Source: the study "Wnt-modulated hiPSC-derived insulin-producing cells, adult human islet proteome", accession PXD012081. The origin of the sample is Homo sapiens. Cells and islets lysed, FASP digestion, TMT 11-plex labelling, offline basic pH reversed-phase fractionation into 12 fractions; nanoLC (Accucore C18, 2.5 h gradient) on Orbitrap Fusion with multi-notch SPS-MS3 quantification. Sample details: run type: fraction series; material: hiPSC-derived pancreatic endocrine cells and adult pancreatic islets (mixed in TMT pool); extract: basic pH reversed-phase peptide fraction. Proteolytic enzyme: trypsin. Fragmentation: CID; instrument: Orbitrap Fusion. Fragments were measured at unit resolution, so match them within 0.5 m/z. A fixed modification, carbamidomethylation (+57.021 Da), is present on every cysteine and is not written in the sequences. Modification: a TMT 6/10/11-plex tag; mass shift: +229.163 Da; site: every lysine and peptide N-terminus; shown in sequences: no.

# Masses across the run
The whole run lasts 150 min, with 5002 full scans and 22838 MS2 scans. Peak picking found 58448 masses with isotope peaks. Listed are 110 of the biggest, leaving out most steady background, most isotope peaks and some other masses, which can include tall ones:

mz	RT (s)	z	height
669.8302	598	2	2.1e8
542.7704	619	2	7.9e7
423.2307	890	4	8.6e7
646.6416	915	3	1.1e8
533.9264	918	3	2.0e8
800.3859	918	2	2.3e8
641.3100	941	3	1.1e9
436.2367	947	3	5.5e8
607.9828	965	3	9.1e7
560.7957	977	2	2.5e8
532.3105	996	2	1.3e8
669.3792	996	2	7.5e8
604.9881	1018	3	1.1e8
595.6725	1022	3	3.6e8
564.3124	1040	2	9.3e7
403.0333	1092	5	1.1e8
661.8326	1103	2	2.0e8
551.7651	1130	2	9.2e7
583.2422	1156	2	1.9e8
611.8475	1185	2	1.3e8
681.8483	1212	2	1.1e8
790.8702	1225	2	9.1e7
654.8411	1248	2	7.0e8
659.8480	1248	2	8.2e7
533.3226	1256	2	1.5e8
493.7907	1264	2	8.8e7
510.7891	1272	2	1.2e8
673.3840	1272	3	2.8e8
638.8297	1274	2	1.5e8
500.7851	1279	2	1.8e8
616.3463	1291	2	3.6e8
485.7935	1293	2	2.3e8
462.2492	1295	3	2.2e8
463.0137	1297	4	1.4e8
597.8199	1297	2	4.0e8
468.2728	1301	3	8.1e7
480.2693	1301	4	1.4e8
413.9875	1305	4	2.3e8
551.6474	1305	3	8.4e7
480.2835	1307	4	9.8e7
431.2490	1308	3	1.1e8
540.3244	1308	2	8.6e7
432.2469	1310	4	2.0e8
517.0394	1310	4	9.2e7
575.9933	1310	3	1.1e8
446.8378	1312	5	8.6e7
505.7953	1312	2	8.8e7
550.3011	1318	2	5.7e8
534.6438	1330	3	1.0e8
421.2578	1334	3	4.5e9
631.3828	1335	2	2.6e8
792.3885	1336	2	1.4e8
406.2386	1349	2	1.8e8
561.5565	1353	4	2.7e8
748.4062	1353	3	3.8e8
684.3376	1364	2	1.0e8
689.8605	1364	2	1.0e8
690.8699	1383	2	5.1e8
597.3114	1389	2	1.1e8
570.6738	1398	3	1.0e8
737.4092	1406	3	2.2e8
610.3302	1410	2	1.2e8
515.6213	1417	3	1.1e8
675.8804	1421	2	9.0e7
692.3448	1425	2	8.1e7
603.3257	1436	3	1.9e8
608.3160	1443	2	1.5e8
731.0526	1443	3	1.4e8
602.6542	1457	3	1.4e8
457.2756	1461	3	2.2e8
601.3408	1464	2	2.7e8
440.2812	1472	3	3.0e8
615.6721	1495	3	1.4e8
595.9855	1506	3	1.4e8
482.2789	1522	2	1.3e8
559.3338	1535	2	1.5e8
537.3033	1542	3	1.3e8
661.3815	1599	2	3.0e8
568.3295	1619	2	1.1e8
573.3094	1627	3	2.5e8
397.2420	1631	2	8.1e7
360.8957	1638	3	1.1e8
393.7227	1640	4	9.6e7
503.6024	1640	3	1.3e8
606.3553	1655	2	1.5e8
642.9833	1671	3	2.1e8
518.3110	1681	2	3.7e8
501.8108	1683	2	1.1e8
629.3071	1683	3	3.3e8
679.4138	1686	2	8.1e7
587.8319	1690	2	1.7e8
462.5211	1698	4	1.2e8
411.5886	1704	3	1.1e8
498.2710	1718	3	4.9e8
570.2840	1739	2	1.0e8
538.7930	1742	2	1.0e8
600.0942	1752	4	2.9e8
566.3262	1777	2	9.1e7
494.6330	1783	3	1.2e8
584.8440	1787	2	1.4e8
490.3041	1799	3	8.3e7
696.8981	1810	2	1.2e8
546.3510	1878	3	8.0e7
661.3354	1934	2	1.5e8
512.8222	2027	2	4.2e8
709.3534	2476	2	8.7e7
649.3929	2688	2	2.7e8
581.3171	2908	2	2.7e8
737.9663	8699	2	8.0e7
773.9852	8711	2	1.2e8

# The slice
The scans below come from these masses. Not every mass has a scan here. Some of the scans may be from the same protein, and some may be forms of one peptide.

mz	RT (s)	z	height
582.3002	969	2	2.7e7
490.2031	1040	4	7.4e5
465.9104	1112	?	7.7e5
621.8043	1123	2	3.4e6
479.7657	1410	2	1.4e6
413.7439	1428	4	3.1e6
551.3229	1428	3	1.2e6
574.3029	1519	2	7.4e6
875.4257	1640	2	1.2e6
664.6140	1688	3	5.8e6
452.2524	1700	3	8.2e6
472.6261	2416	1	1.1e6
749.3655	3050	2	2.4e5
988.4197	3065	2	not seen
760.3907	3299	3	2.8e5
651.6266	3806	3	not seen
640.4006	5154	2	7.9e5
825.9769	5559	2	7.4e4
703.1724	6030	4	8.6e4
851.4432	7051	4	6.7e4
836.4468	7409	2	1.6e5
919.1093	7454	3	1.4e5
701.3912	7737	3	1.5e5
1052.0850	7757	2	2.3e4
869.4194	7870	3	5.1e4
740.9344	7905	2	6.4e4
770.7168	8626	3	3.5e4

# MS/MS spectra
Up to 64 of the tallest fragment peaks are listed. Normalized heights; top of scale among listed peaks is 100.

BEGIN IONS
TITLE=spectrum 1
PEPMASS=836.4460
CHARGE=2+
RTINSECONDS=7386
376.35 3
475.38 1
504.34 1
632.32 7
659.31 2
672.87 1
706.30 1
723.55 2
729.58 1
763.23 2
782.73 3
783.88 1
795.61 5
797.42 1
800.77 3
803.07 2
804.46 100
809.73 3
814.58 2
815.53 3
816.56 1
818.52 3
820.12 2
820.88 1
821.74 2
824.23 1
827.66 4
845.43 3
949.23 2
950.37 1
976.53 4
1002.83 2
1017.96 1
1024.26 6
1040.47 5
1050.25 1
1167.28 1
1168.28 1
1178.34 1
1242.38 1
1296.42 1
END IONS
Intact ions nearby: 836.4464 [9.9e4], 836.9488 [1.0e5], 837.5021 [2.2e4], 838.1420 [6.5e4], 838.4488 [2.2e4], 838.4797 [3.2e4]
Top candidate: SISDMWTM(+15.99)VK
Assignment confidence: good, 90%
Next best: none found
Source protein: Nuclear pore complex protein Nup93 (NUP93, Q8N1F7)
Matched peaks: 376.35 y1; 632.32 b4; 763.23 b5; 1040.47 y6

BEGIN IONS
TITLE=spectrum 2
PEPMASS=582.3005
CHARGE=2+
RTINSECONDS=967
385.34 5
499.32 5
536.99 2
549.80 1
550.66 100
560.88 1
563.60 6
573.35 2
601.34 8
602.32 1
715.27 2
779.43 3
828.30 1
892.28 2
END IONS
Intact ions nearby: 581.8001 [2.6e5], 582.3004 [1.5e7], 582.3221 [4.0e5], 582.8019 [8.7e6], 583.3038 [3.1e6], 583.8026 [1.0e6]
Top candidate: M(+15.99)ADSEIPR
Assignment confidence: good, 90%
Next best: none found
Source protein: Symplekin (SYMPK, Q92797)
Matched peaks: 385.34 y3; 573.35 precursor-H2O²⁺; 601.34 y5; 602.32 y5 isotope; 779.43 b5

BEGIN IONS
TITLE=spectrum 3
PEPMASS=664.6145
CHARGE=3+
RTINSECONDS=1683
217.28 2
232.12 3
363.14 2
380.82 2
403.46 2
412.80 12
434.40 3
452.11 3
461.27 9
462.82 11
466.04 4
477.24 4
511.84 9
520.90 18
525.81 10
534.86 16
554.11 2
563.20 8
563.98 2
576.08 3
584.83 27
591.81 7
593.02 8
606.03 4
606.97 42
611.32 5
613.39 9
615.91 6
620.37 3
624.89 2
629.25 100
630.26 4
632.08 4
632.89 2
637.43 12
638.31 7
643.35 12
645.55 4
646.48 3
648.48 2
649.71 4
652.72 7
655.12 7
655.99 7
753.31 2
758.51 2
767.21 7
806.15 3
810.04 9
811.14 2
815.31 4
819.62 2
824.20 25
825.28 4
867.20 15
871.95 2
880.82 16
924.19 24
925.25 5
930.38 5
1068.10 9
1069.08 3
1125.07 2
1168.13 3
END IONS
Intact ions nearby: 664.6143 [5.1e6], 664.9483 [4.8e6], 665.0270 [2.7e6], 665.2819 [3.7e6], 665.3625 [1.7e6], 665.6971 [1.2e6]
Top candidate: MGGM(+31.99)EGPFGGGM(+15.99)ENMGR
Assignment confidence: tentative, 45%
Next best: M(+31.99)GGMEGPFGGGM(+15.99)ENMGR (tentative, 40%)
Too few site-determining ions to place the modification firmly.
Source protein: Heterogeneous nuclear ribonucleoprotein M (HNRNPM, P52272)
Matched peaks for the leading candidate: 232.12 y2; 363.14 y3; 412.80 b6²⁺; 461.27 b7²⁺; 462.82 y9²⁺; 477.24 y4; 525.81 b8-H2O²⁺; 534.86 b8²⁺; 563.20 b9²⁺; 584.83 y11²⁺; 591.81 b10²⁺; 606.03 y5; 613.39 y12²⁺; 753.31 y6; 767.21 b5; 810.04 y7; 811.14 y7 isotope; 815.31 b14²⁺; 824.20 b6; 825.28 b6 isotope; 867.20 y8; 880.82 b15²⁺; 924.19 y9; 925.25 y9 isotope; 1068.10 b8; 1069.08 b8 isotope

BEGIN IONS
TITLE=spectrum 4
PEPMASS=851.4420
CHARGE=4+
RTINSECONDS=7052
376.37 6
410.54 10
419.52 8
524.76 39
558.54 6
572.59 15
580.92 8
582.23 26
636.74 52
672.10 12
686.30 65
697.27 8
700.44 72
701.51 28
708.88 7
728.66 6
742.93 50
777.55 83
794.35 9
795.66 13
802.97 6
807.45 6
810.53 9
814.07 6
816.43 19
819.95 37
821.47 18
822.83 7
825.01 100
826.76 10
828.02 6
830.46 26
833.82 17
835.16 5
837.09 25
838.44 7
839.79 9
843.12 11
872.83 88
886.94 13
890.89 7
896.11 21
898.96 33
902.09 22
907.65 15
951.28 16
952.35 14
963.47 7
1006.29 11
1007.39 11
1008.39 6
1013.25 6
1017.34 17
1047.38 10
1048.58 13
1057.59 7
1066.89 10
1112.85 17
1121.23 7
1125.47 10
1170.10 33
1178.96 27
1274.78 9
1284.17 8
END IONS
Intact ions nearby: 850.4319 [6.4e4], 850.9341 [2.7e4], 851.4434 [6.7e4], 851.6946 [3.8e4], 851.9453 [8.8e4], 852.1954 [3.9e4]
Top candidate: no confident match

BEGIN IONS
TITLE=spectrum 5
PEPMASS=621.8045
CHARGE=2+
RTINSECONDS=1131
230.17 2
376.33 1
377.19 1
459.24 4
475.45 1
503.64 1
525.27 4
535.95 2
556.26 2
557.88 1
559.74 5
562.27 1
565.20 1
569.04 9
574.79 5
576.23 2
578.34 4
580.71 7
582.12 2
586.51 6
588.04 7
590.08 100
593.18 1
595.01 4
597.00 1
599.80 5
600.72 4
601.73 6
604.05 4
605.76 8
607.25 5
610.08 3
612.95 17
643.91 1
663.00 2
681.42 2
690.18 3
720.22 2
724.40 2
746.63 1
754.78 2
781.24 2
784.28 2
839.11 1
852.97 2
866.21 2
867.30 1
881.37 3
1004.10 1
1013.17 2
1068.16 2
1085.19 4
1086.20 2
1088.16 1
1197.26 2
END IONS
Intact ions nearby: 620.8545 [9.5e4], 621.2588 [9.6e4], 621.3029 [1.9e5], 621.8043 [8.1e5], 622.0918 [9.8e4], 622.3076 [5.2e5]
Top candidate: unknown

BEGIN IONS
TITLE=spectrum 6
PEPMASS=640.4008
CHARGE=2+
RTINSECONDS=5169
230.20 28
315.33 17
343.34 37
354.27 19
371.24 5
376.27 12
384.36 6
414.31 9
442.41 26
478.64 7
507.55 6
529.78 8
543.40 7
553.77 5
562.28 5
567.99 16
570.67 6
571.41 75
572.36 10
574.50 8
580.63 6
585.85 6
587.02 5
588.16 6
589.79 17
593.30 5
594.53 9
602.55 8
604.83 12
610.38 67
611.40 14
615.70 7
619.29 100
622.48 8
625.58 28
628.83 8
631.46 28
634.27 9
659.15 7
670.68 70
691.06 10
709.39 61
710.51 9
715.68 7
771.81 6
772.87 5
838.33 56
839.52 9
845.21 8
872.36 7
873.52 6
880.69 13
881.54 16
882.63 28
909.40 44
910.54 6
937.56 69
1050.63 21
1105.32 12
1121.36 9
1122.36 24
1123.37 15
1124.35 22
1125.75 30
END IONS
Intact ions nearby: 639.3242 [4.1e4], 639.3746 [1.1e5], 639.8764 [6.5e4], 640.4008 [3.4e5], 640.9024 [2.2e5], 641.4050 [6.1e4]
Top candidate: LVEVPAAPVR
Assignment confidence: firm, 99%
Next best: none found
Source protein: Ribosomal oxygenase 1 (RIOX1, Q9H6W3)
Matched peaks: 315.33 a1; 343.34 b1; 354.27 y3-NH3; 371.24 y3; 414.31 a2; 442.41 b2 or y4; 543.40 a3; 571.41 b3; 572.36 b3 isotope; 593.30 y6-NH3; 610.38 y6; 611.40 y6 isotope; 631.46 precursor-H2O²⁺; 670.68 b4; 709.39 y7; 710.51 y7 isotope; 838.33 y8; 839.52 y8 isotope; 881.54 a7; 909.40 b7; 910.54 b7 isotope; 937.56 y9

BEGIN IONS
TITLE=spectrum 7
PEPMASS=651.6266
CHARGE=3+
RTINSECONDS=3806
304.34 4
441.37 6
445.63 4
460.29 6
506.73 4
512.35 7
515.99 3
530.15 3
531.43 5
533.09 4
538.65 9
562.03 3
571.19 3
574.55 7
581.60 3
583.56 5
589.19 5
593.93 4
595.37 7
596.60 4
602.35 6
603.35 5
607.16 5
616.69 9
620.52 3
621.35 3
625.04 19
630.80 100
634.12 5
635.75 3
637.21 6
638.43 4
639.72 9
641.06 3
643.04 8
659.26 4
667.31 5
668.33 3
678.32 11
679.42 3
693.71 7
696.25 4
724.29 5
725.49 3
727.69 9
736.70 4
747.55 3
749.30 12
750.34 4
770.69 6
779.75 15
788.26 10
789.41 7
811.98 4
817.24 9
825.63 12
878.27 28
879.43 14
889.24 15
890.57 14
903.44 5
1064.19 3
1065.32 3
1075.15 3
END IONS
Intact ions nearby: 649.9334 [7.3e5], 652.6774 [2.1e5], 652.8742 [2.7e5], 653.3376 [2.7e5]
Top candidate: DDAFAEWTEM(+15.99)AHER
Assignment confidence: firm, 99%
Next best: none found
Source protein: Protein wntless homolog (WLS, Q5T9L3)
Matched peaks: 460.29 b2; 512.35 y4; 538.65 y8²⁺; 659.26 y5; 678.32 b4; 679.42 b4 isotope; 749.30 b5; 750.34 b5 isotope; 788.26 y6; 825.63 b12²⁺; 878.27 b6; 879.43 b6 isotope; 889.24 y7

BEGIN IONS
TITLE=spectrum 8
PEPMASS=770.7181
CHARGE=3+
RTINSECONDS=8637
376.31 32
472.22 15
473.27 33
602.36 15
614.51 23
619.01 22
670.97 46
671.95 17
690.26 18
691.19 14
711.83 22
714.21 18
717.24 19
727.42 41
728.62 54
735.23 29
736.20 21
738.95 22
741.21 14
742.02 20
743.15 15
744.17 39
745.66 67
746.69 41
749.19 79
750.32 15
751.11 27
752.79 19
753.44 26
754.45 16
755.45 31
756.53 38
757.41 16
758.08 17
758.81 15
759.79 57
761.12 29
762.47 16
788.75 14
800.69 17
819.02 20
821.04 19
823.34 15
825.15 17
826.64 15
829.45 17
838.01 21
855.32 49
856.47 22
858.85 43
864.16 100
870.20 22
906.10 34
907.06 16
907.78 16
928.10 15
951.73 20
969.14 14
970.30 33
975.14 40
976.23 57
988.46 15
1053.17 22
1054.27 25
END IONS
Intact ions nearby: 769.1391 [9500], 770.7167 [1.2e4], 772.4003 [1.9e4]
Top candidate: IIGTLQN(+0.98)SAEFSEAFHCR
Assignment confidence: good, 85%
Next best: IIGTLQ(+0.98)NSAEFSEAFHCR (speculative, 5%)
Too few site-determining ions to place the modification firmly.
Source protein: Neprilysin (MME, P08473)
Matched peaks for the leading candidate: 619.01 y4; 670.97 y11²⁺; 690.26 y5; 727.42 b5; 728.62 y12²⁺; 819.02 y6; 855.32 b6; 856.47 b6 isotope; 906.10 y7; 907.06 y7 isotope; 928.10 y16²⁺; 970.30 b7; 988.46 b16²⁺; 1053.17 y8

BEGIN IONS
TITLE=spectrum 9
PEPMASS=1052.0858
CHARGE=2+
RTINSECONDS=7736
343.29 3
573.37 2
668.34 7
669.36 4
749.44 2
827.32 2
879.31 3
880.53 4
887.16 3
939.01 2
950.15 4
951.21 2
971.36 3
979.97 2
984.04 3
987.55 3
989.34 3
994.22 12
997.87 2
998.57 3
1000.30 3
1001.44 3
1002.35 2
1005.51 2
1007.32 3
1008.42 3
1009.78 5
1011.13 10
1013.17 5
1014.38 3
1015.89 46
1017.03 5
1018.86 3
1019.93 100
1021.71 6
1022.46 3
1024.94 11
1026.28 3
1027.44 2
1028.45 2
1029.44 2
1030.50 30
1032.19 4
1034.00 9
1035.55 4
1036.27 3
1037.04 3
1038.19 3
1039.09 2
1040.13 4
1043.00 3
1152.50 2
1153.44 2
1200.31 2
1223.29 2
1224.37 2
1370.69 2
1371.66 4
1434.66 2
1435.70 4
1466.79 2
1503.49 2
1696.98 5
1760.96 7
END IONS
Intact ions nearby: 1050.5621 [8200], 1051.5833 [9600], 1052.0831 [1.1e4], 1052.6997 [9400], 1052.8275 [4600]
Top candidate: LPIDENQLALEM(+15.99)NK via the M+1 peak
Assignment confidence: speculative, 30%
Next best: none found
Source protein: Neprilysin (MME, P08473), if the peptide is right
Matched peaks: 343.29 b1; 668.34 b4; 879.31 y5; 880.53 y13²⁺; 1152.50 b8; 1153.44 b8 isotope; 1434.66 y10

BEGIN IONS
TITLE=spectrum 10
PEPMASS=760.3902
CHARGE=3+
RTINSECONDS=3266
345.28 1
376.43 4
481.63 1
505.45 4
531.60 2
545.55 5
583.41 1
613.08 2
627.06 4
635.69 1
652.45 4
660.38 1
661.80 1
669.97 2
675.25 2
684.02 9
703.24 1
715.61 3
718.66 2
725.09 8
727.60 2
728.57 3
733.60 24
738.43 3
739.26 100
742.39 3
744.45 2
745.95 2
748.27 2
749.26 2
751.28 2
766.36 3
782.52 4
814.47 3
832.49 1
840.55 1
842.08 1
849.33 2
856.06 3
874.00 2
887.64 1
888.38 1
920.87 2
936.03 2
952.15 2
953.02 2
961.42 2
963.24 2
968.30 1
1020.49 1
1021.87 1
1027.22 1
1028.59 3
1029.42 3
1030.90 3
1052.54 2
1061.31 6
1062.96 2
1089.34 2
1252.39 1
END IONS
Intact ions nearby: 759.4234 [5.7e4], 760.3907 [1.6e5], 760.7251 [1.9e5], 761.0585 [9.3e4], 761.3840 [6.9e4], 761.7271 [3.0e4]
Top candidate: DRVPTYQYNM(+15.99)NFEK
Assignment confidence: firm, 99%
Next best: none found
Source protein: Caspase-7 (CASP7, P55210)
Matched peaks: 376.43 y1; 505.45 y2; 545.55 b7²⁺; 627.06 b8²⁺; 652.45 y3; 684.02 b9²⁺; 766.36 y4; 814.47 b11²⁺; 961.42 b6

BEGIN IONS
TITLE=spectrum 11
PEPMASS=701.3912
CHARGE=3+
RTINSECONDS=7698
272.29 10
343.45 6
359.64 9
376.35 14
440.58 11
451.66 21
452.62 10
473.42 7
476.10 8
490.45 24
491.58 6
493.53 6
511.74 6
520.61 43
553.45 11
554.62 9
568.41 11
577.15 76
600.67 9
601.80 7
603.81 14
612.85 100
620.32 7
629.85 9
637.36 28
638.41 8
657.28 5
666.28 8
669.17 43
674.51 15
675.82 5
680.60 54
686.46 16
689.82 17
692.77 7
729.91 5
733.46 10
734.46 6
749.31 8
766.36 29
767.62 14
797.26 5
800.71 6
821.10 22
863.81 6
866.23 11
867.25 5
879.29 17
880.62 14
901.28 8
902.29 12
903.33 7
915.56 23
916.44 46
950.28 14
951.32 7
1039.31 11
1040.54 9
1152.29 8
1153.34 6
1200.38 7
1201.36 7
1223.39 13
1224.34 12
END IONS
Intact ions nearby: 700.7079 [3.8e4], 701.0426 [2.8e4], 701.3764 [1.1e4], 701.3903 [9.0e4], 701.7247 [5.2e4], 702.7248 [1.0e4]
Top candidate: LPIDENQLALEM(+15.99)NK
Assignment confidence: firm, 99%
Next best: none found
Source protein: Neprilysin (MME, P08473)
Matched peaks: 376.35 y1; 490.45 y2; 491.58 y2 isotope; 520.61 b7²⁺; 553.45 b3; 577.15 b8²⁺; 620.32 y3-NH3; 637.36 y3; 638.41 y3 isotope; 669.17 b10²⁺; 733.46 b11²⁺; 749.31 y4-NH3; 766.36 y4; 797.26 b5; 863.81 b13²⁺; 879.29 y5; 880.62 y13²⁺; 950.28 y6; 951.32 y6 isotope; 1039.31 b7; 1223.39 b9; 1224.34 b9 isotope

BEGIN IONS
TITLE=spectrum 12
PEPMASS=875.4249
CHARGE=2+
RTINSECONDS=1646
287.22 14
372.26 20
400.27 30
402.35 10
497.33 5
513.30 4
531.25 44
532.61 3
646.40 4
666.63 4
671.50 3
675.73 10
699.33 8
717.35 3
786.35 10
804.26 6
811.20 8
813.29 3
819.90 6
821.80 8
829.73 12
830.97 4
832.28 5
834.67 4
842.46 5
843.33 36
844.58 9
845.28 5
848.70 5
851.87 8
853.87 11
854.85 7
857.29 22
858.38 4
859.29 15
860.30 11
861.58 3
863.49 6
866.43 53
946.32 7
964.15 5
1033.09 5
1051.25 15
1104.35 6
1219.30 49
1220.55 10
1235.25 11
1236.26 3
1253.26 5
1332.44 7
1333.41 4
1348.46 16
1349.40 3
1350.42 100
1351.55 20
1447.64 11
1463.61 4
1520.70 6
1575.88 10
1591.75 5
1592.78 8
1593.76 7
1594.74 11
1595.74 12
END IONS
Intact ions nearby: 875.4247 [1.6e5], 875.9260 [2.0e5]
Top candidate: GLPW(+15.99)SCSADEVQR
Assignment confidence: fair, 70%
Next best: none found
Source protein: Heterogeneous nuclear ribonucleoprotein H (HNRNPH1, P31943), if the peptide is right
Matched peaks: 287.22 b1; 372.26 a2; 400.27 b2; 402.35 y3; 497.33 b3; 513.30 y4-H2O; 531.25 y4; 646.40 y5; 671.50 a4; 675.73 y11²⁺; 717.35 y6; 786.35 b5; 804.26 y7; 866.43 precursor-H2O²⁺; 1051.25 y9; 1104.35 b8; 1219.30 b9; 1332.44 y11-H2O; 1348.46 b10; 1349.40 b10 isotope; 1350.42 y11; 1351.55 y11 isotope; 1447.64 b11; 1463.61 y12; 1575.88 b12

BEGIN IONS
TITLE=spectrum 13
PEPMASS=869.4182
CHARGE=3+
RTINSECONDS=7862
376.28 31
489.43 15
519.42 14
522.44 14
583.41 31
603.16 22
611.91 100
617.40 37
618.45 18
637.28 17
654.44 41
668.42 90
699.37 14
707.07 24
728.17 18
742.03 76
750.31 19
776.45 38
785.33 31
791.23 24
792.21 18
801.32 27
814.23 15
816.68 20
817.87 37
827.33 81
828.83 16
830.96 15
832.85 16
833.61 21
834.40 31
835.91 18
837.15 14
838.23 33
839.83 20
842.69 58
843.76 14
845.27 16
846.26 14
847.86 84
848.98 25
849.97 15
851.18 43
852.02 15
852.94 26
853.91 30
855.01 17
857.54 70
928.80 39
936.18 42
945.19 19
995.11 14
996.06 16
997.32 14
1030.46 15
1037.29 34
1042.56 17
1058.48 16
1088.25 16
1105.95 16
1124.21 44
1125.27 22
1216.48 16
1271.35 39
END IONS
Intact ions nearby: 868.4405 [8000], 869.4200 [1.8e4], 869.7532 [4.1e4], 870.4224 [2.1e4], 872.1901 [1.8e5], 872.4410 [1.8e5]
Top candidate: QDHTYYQGLFSTADLDSM(+15.99)LR
Assignment confidence: firm, 99%
Next best: none found
Source protein: Ribosomal oxygenase 1 (RIOX1, Q9H6W3)
Matched peaks: 583.41 b7²⁺; 611.91 b8²⁺; 668.42 b9²⁺; 742.03 b10²⁺; 750.31 y6 or y19³⁺; 785.33 y14²⁺ or b11²⁺; 835.91 b12²⁺; 928.80 b14²⁺; 936.18 y8; 1037.29 y9 or b6; 1058.48 y18-H2O²⁺; 1124.21 y10; 1125.27 y10 isotope; 1216.48 b19²⁺; 1271.35 y11

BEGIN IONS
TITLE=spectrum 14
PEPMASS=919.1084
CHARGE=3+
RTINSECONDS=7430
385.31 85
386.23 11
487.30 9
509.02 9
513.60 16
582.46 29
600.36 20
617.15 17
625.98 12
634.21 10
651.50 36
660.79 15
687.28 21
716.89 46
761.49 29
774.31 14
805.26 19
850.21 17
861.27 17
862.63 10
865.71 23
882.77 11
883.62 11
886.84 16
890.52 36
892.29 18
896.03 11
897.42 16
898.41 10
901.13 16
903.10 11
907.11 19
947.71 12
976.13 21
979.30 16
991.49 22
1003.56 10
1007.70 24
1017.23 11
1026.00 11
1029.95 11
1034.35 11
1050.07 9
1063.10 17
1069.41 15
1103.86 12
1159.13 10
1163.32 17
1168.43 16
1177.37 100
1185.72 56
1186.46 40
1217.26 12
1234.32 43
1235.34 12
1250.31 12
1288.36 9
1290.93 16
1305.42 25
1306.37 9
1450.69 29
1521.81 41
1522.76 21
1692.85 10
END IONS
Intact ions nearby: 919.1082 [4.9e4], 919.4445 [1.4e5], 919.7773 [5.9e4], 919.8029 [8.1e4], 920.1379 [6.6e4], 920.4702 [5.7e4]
Top candidate: EQFGNNPFSSLAGNSDSSSSQPLR
Assignment confidence: firm, 99%
Next best: none found
Source protein: Ubiquilin-4 (UBQLN4, Q9NRR5)
Matched peaks: 385.31 y3; 386.23 y3 isotope; 487.30 b2; 600.36 y5; 617.15 b3-NH3; 634.21 b3; 687.28 y6; 761.49 b12²⁺; 774.31 y7; 805.26 b5; 861.27 y8; 890.52 b15²⁺; 947.71 b16²⁺; 976.13 y19²⁺ or y9; 991.49 b17²⁺; 1026.00 b18-H2O²⁺; 1069.41 b19-H2O²⁺; 1163.32 b8; 1177.37 y11; 1185.72 b21²⁺; 1234.32 y12 or b22²⁺; 1250.31 b9; 1290.93 b23²⁺; 1305.42 y13; 1306.37 y13 isotope; 1450.69 b11; 1521.81 b12; 1522.76 b12 isotope; 1692.85 b14

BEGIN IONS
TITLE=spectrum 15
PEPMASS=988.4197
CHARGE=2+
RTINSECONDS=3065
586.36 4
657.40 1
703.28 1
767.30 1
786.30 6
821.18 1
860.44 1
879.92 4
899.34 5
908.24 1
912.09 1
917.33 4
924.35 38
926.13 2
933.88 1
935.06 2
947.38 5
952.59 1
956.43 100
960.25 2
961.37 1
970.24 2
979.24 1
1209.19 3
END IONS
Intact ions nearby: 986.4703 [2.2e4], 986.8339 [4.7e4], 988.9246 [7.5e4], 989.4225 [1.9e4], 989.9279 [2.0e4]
Top candidate: M(+15.99)GGM(+15.99)EGPFGGGMENMGR
Assignment confidence: tentative, 60%
Next best: none found
Source protein: Heterogeneous nuclear ribonucleoprotein M (HNRNPM, P52272), if the peptide is right
Matched peaks: no assignments

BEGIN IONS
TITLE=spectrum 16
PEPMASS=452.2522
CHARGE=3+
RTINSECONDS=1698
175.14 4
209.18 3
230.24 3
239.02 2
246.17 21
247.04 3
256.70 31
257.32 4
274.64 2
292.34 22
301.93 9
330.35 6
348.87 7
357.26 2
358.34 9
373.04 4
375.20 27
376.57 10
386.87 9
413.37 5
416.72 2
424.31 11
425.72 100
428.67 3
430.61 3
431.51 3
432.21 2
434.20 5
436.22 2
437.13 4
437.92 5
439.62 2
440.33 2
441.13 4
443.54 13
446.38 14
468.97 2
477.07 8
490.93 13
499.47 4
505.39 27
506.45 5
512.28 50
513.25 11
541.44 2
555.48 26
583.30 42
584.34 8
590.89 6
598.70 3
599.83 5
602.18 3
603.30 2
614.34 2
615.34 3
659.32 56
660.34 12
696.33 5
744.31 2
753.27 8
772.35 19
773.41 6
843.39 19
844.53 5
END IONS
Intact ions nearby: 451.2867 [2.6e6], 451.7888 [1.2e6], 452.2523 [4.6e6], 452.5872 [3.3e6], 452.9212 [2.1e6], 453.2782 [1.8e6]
Top candidate: QFPGLAHEAR
Assignment confidence: firm, 99%
Next best: none found
Source protein: Protein O-linked-mannose beta-1,4-N-acetylglucosaminyltransferase 2 (POMGNT2, Q8NAT1)
Matched peaks: 175.14 y1; 246.17 y2; 256.70 y4²⁺; 292.34 y5²⁺; 301.93 b3²⁺; 348.87 y6²⁺; 358.34 b1; 375.20 y3; 386.87 b5²⁺; 425.72 y8²⁺; 446.38 precursor-H2O³⁺; 490.93 b7²⁺; 499.47 y9²⁺; 505.39 b2; 506.45 b2 isotope; 512.28 y4; 513.25 y4 isotope; 555.48 b8²⁺; 583.30 y5; 590.89 b9²⁺; 659.32 b4; 660.34 b4 isotope; 696.33 y6; 753.27 y7; 772.35 b5; 773.41 b5 isotope; 843.39 b6; 844.53 b6 isotope

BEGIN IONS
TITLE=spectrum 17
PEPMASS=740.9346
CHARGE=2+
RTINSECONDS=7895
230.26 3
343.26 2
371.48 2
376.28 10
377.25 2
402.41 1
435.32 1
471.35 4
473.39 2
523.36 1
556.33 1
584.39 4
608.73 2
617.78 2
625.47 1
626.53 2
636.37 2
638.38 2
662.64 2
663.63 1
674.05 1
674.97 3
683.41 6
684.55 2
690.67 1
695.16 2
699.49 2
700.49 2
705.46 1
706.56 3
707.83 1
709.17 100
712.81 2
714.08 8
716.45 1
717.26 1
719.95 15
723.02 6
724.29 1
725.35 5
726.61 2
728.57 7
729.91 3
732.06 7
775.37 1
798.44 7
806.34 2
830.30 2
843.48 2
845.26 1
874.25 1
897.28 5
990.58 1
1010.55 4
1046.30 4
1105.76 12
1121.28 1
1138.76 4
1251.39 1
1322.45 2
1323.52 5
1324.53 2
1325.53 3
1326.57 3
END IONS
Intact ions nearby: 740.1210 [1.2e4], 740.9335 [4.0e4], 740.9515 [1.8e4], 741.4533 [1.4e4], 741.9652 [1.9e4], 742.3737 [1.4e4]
Top candidate: LQLVCFDK
Assignment confidence: firm, 99%
Next best: none found
Source protein: Polyamine-transporting ATPase 13A2 (ATP13A2, Q9NQ11)
Matched peaks: 376.28 y1; 377.25 y1 isotope; 471.35 b2; 473.39 y2-H2O; 584.39 b3; 638.38 y3; 683.41 b4; 684.55 b4 isotope; 732.06 precursor-H2O²⁺; 798.44 y4; 843.48 b5; 990.58 b6; 1010.55 y6; 1105.76 b7; 1138.76 y7

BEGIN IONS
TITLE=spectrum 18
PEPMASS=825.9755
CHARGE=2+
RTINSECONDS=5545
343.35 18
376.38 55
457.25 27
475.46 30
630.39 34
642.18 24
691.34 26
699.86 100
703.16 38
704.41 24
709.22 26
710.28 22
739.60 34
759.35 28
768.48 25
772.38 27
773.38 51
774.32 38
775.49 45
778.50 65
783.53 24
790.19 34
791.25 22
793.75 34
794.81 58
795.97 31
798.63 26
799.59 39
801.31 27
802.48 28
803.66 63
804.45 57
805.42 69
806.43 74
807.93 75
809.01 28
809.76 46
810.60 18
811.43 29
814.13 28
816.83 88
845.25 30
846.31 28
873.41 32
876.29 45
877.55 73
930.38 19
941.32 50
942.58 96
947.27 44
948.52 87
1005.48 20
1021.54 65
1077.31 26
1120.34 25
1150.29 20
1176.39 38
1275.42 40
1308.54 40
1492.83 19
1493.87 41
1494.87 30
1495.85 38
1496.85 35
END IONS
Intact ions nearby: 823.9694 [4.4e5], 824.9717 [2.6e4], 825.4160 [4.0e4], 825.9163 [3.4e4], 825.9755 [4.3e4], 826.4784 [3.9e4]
Top candidate: LGTEGGEGFVVK
Assignment confidence: firm, 99%
Next best: none found
Source protein: Heterogeneous nuclear ribonucleoprotein H (HNRNPH1, P31943)
Matched peaks: 343.35 b1; 376.38 y1; 457.25 y2-H2O; 475.46 y2; 630.39 b4; 778.50 y5; 816.83 precursor-H2O²⁺; 873.41 b7; 930.38 b8; 1021.54 y8; 1077.31 b9; 1176.39 b10; 1308.54 y11

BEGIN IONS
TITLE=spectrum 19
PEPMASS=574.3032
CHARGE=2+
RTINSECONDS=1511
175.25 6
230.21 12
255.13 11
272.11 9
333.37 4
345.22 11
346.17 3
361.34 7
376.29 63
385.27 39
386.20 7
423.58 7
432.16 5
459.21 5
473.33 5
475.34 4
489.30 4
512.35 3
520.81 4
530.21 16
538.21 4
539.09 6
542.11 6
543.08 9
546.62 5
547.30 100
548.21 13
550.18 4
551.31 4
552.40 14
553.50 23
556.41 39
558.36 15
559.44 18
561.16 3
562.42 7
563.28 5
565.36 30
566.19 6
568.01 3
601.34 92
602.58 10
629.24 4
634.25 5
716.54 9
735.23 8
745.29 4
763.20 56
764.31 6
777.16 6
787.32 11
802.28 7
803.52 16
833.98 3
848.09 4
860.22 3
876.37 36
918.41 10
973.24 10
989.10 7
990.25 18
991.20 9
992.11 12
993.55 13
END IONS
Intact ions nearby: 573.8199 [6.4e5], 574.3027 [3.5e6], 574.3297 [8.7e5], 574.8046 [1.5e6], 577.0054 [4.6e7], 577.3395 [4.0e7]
Compared with scan 2, the neutral mass is about 15.99 Da lighter. Recurring here: that scan's y3 and y5. Moved by the same mass: scan 2's b5 to 763.20.
Top candidate: MADSEIPR
Assignment confidence: firm, 99%
Next best: none found
Source protein: Symplekin (SYMPK, Q92797)
Matched peaks: 175.25 y1; 255.13 y2-NH3; 272.11 y2; 361.34 b1; 385.27 y3; 386.20 y3 isotope; 432.16 b2; 547.30 b3; 548.21 b3 isotope; 565.36 precursor-H2O²⁺; 601.34 y5; 634.25 b4; 716.54 y6; 745.29 b5-H2O; 763.20 b5; 764.31 b5 isotope; 787.32 y7; 876.37 b6; 973.24 b7

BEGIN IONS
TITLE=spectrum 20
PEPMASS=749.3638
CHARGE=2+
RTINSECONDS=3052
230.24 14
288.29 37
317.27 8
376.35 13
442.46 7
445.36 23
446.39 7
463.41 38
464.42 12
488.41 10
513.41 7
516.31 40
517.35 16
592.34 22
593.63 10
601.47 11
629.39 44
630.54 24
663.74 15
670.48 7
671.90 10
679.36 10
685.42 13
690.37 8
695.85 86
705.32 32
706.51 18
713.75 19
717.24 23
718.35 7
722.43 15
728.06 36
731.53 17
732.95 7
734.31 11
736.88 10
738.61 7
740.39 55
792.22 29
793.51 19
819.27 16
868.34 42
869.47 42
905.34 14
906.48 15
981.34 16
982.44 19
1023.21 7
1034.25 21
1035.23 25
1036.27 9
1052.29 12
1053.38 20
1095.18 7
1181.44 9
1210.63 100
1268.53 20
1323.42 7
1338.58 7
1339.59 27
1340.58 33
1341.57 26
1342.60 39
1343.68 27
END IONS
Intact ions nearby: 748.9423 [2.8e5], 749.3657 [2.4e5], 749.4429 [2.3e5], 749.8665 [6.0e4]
Top candidate: NMGSAEFEDIR
Assignment confidence: good, 90%
Next best: none found
Source protein: Collagen alpha-6(VI) chain (COL6A6, A6NMZ7)
Matched peaks: 288.29 y2; 601.47 b4-H2O; 679.36 y5; 690.37 b5; 740.39 precursor-H2O²⁺; 819.27 b6; 1210.63 b9; 1323.42 b10

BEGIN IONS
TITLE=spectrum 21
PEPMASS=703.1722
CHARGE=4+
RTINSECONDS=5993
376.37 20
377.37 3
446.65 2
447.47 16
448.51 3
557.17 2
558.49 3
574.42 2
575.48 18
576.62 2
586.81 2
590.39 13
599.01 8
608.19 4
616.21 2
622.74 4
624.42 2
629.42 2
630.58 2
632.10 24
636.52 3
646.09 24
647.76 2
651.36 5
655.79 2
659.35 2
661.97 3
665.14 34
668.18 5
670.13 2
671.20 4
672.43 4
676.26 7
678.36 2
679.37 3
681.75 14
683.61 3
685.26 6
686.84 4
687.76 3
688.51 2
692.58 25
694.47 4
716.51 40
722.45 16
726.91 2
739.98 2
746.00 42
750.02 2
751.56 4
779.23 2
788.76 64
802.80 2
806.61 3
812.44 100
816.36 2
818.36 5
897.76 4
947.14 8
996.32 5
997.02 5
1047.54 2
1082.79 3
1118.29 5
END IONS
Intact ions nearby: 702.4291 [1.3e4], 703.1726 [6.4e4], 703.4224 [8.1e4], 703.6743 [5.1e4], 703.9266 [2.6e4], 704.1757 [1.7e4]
Top candidate: QKYPHLQVIGGNVVTAAQAK
Assignment confidence: firm, 99%
Next best: none found
Source protein: Inosine-5'-monophosphate dehydrogenase 1 (IMPDH1, P20839)
Matched peaks: 376.37 y1; 377.37 y1 isotope; 447.47 y2; 448.51 y2 isotope; 575.48 y3; 576.62 y3 isotope; 599.01 b12³⁺; 632.10 b13³⁺; 665.14 b14³⁺; 722.45 b16³⁺; 746.00 b17³⁺; 788.76 b18³⁺; 812.44 b10²⁺ or b19³⁺; 897.76 b12²⁺; 947.14 b13²⁺; 1082.79 b16²⁺; 1118.29 b17²⁺

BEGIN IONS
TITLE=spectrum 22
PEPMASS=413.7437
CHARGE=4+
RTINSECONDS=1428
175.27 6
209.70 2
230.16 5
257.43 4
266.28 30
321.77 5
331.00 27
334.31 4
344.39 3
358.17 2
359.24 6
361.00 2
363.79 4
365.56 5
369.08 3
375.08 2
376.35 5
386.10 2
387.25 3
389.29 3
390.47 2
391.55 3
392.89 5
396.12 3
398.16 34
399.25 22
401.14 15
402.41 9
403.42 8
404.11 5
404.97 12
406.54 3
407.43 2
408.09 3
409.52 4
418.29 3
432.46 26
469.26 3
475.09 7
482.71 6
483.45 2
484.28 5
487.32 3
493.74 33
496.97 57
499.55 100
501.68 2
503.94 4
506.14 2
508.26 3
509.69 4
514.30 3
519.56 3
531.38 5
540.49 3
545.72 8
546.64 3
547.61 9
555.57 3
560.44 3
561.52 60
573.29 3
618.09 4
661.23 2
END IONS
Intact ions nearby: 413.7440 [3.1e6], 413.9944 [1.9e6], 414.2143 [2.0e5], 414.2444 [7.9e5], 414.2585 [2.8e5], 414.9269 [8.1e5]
Top candidate: EFKEEISRR
Assignment confidence: firm, 99%
Next best: none found
Source protein: Ubiquilin-4 (UBQLN4, Q9NRR5)
Matched peaks: 266.28 y4²⁺; 331.00 y5²⁺ or y2; 359.24 b1; 401.14 y3-NH3; 418.29 y3; 432.46 b3²⁺; 493.74 b8³⁺; 496.97 b4²⁺; 531.38 y4; 561.52 b5²⁺

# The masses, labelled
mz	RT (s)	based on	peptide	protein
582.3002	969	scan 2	M(+15.99)ADSEIPR	SYMPK
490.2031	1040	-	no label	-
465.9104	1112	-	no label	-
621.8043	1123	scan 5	no label	-
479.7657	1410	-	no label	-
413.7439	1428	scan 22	EFKEEISRR	UBQLN4
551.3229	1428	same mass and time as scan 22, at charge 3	EFKEEISRR	UBQLN4
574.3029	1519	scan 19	MADSEIPR	SYMPK
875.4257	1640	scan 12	GLPW(+15.99)SCSADEVQR (uncertain)	HNRNPH1, if the peptide is right
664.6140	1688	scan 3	MGGM(+31.99)EGPFGGGM(+15.99)ENMGR (site uncertain)	HNRNPM
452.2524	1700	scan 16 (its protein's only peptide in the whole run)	QFPGLAHEAR	POMGNT2 (rests on one peptide)
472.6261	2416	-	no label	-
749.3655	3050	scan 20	NMGSAEFEDIR	COL6A6
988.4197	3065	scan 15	M(+15.99)GGM(+15.99)EGPFGGGMENMGR (uncertain)	HNRNPM, if the peptide is right
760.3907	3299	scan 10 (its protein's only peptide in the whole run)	DRVPTYQYNM(+15.99)NFEK	CASP7 (rests on one peptide)
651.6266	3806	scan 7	DDAFAEWTEM(+15.99)AHER	WLS
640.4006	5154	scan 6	LVEVPAAPVR	RIOX1
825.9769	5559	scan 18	LGTEGGEGFVVK	HNRNPH1
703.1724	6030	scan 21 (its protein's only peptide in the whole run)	QKYPHLQVIGGNVVTAAQAK	IMPDH1 (rests on one peptide)
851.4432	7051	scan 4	no label	-
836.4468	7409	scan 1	SISDMWTM(+15.99)VK	NUP93
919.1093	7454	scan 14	EQFGNNPFSSLAGNSDSSSSQPLR	UBQLN4
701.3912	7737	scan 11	LPIDENQLALEM(+15.99)NK	MME
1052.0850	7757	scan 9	LPIDENQLALEM(+15.99)NK via the M+1 peak (only a guess)	MME, if the peptide is right
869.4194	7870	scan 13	QDHTYYQGLFSTADLDSM(+15.99)LR	RIOX1
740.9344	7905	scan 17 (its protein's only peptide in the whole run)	LQLVCFDK	ATP13A2 (rests on one peptide)
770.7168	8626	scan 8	IIGTLQN(+0.98)SAEFSEAFHCR (site uncertain)	MME

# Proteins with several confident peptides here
- Scans 6 and 13: 2 peptides of Ribosomal oxygenase 1 (RIOX1, Q9H6W3). These scans cover residues 132-141 and 233-252 of its 641 residues.
- Scans 8 and 11: 2 peptides of Neprilysin (MME, P08473). These scans cover residues 262-275 and 719-736 of its 750 residues. Scan 9 may belong here too.
- Scans 14 and 22: 2 peptides of Ubiquilin-4 (UBQLN4, Q9NRR5). These scans cover residues 36-44 and 299-322 of its 601 residues.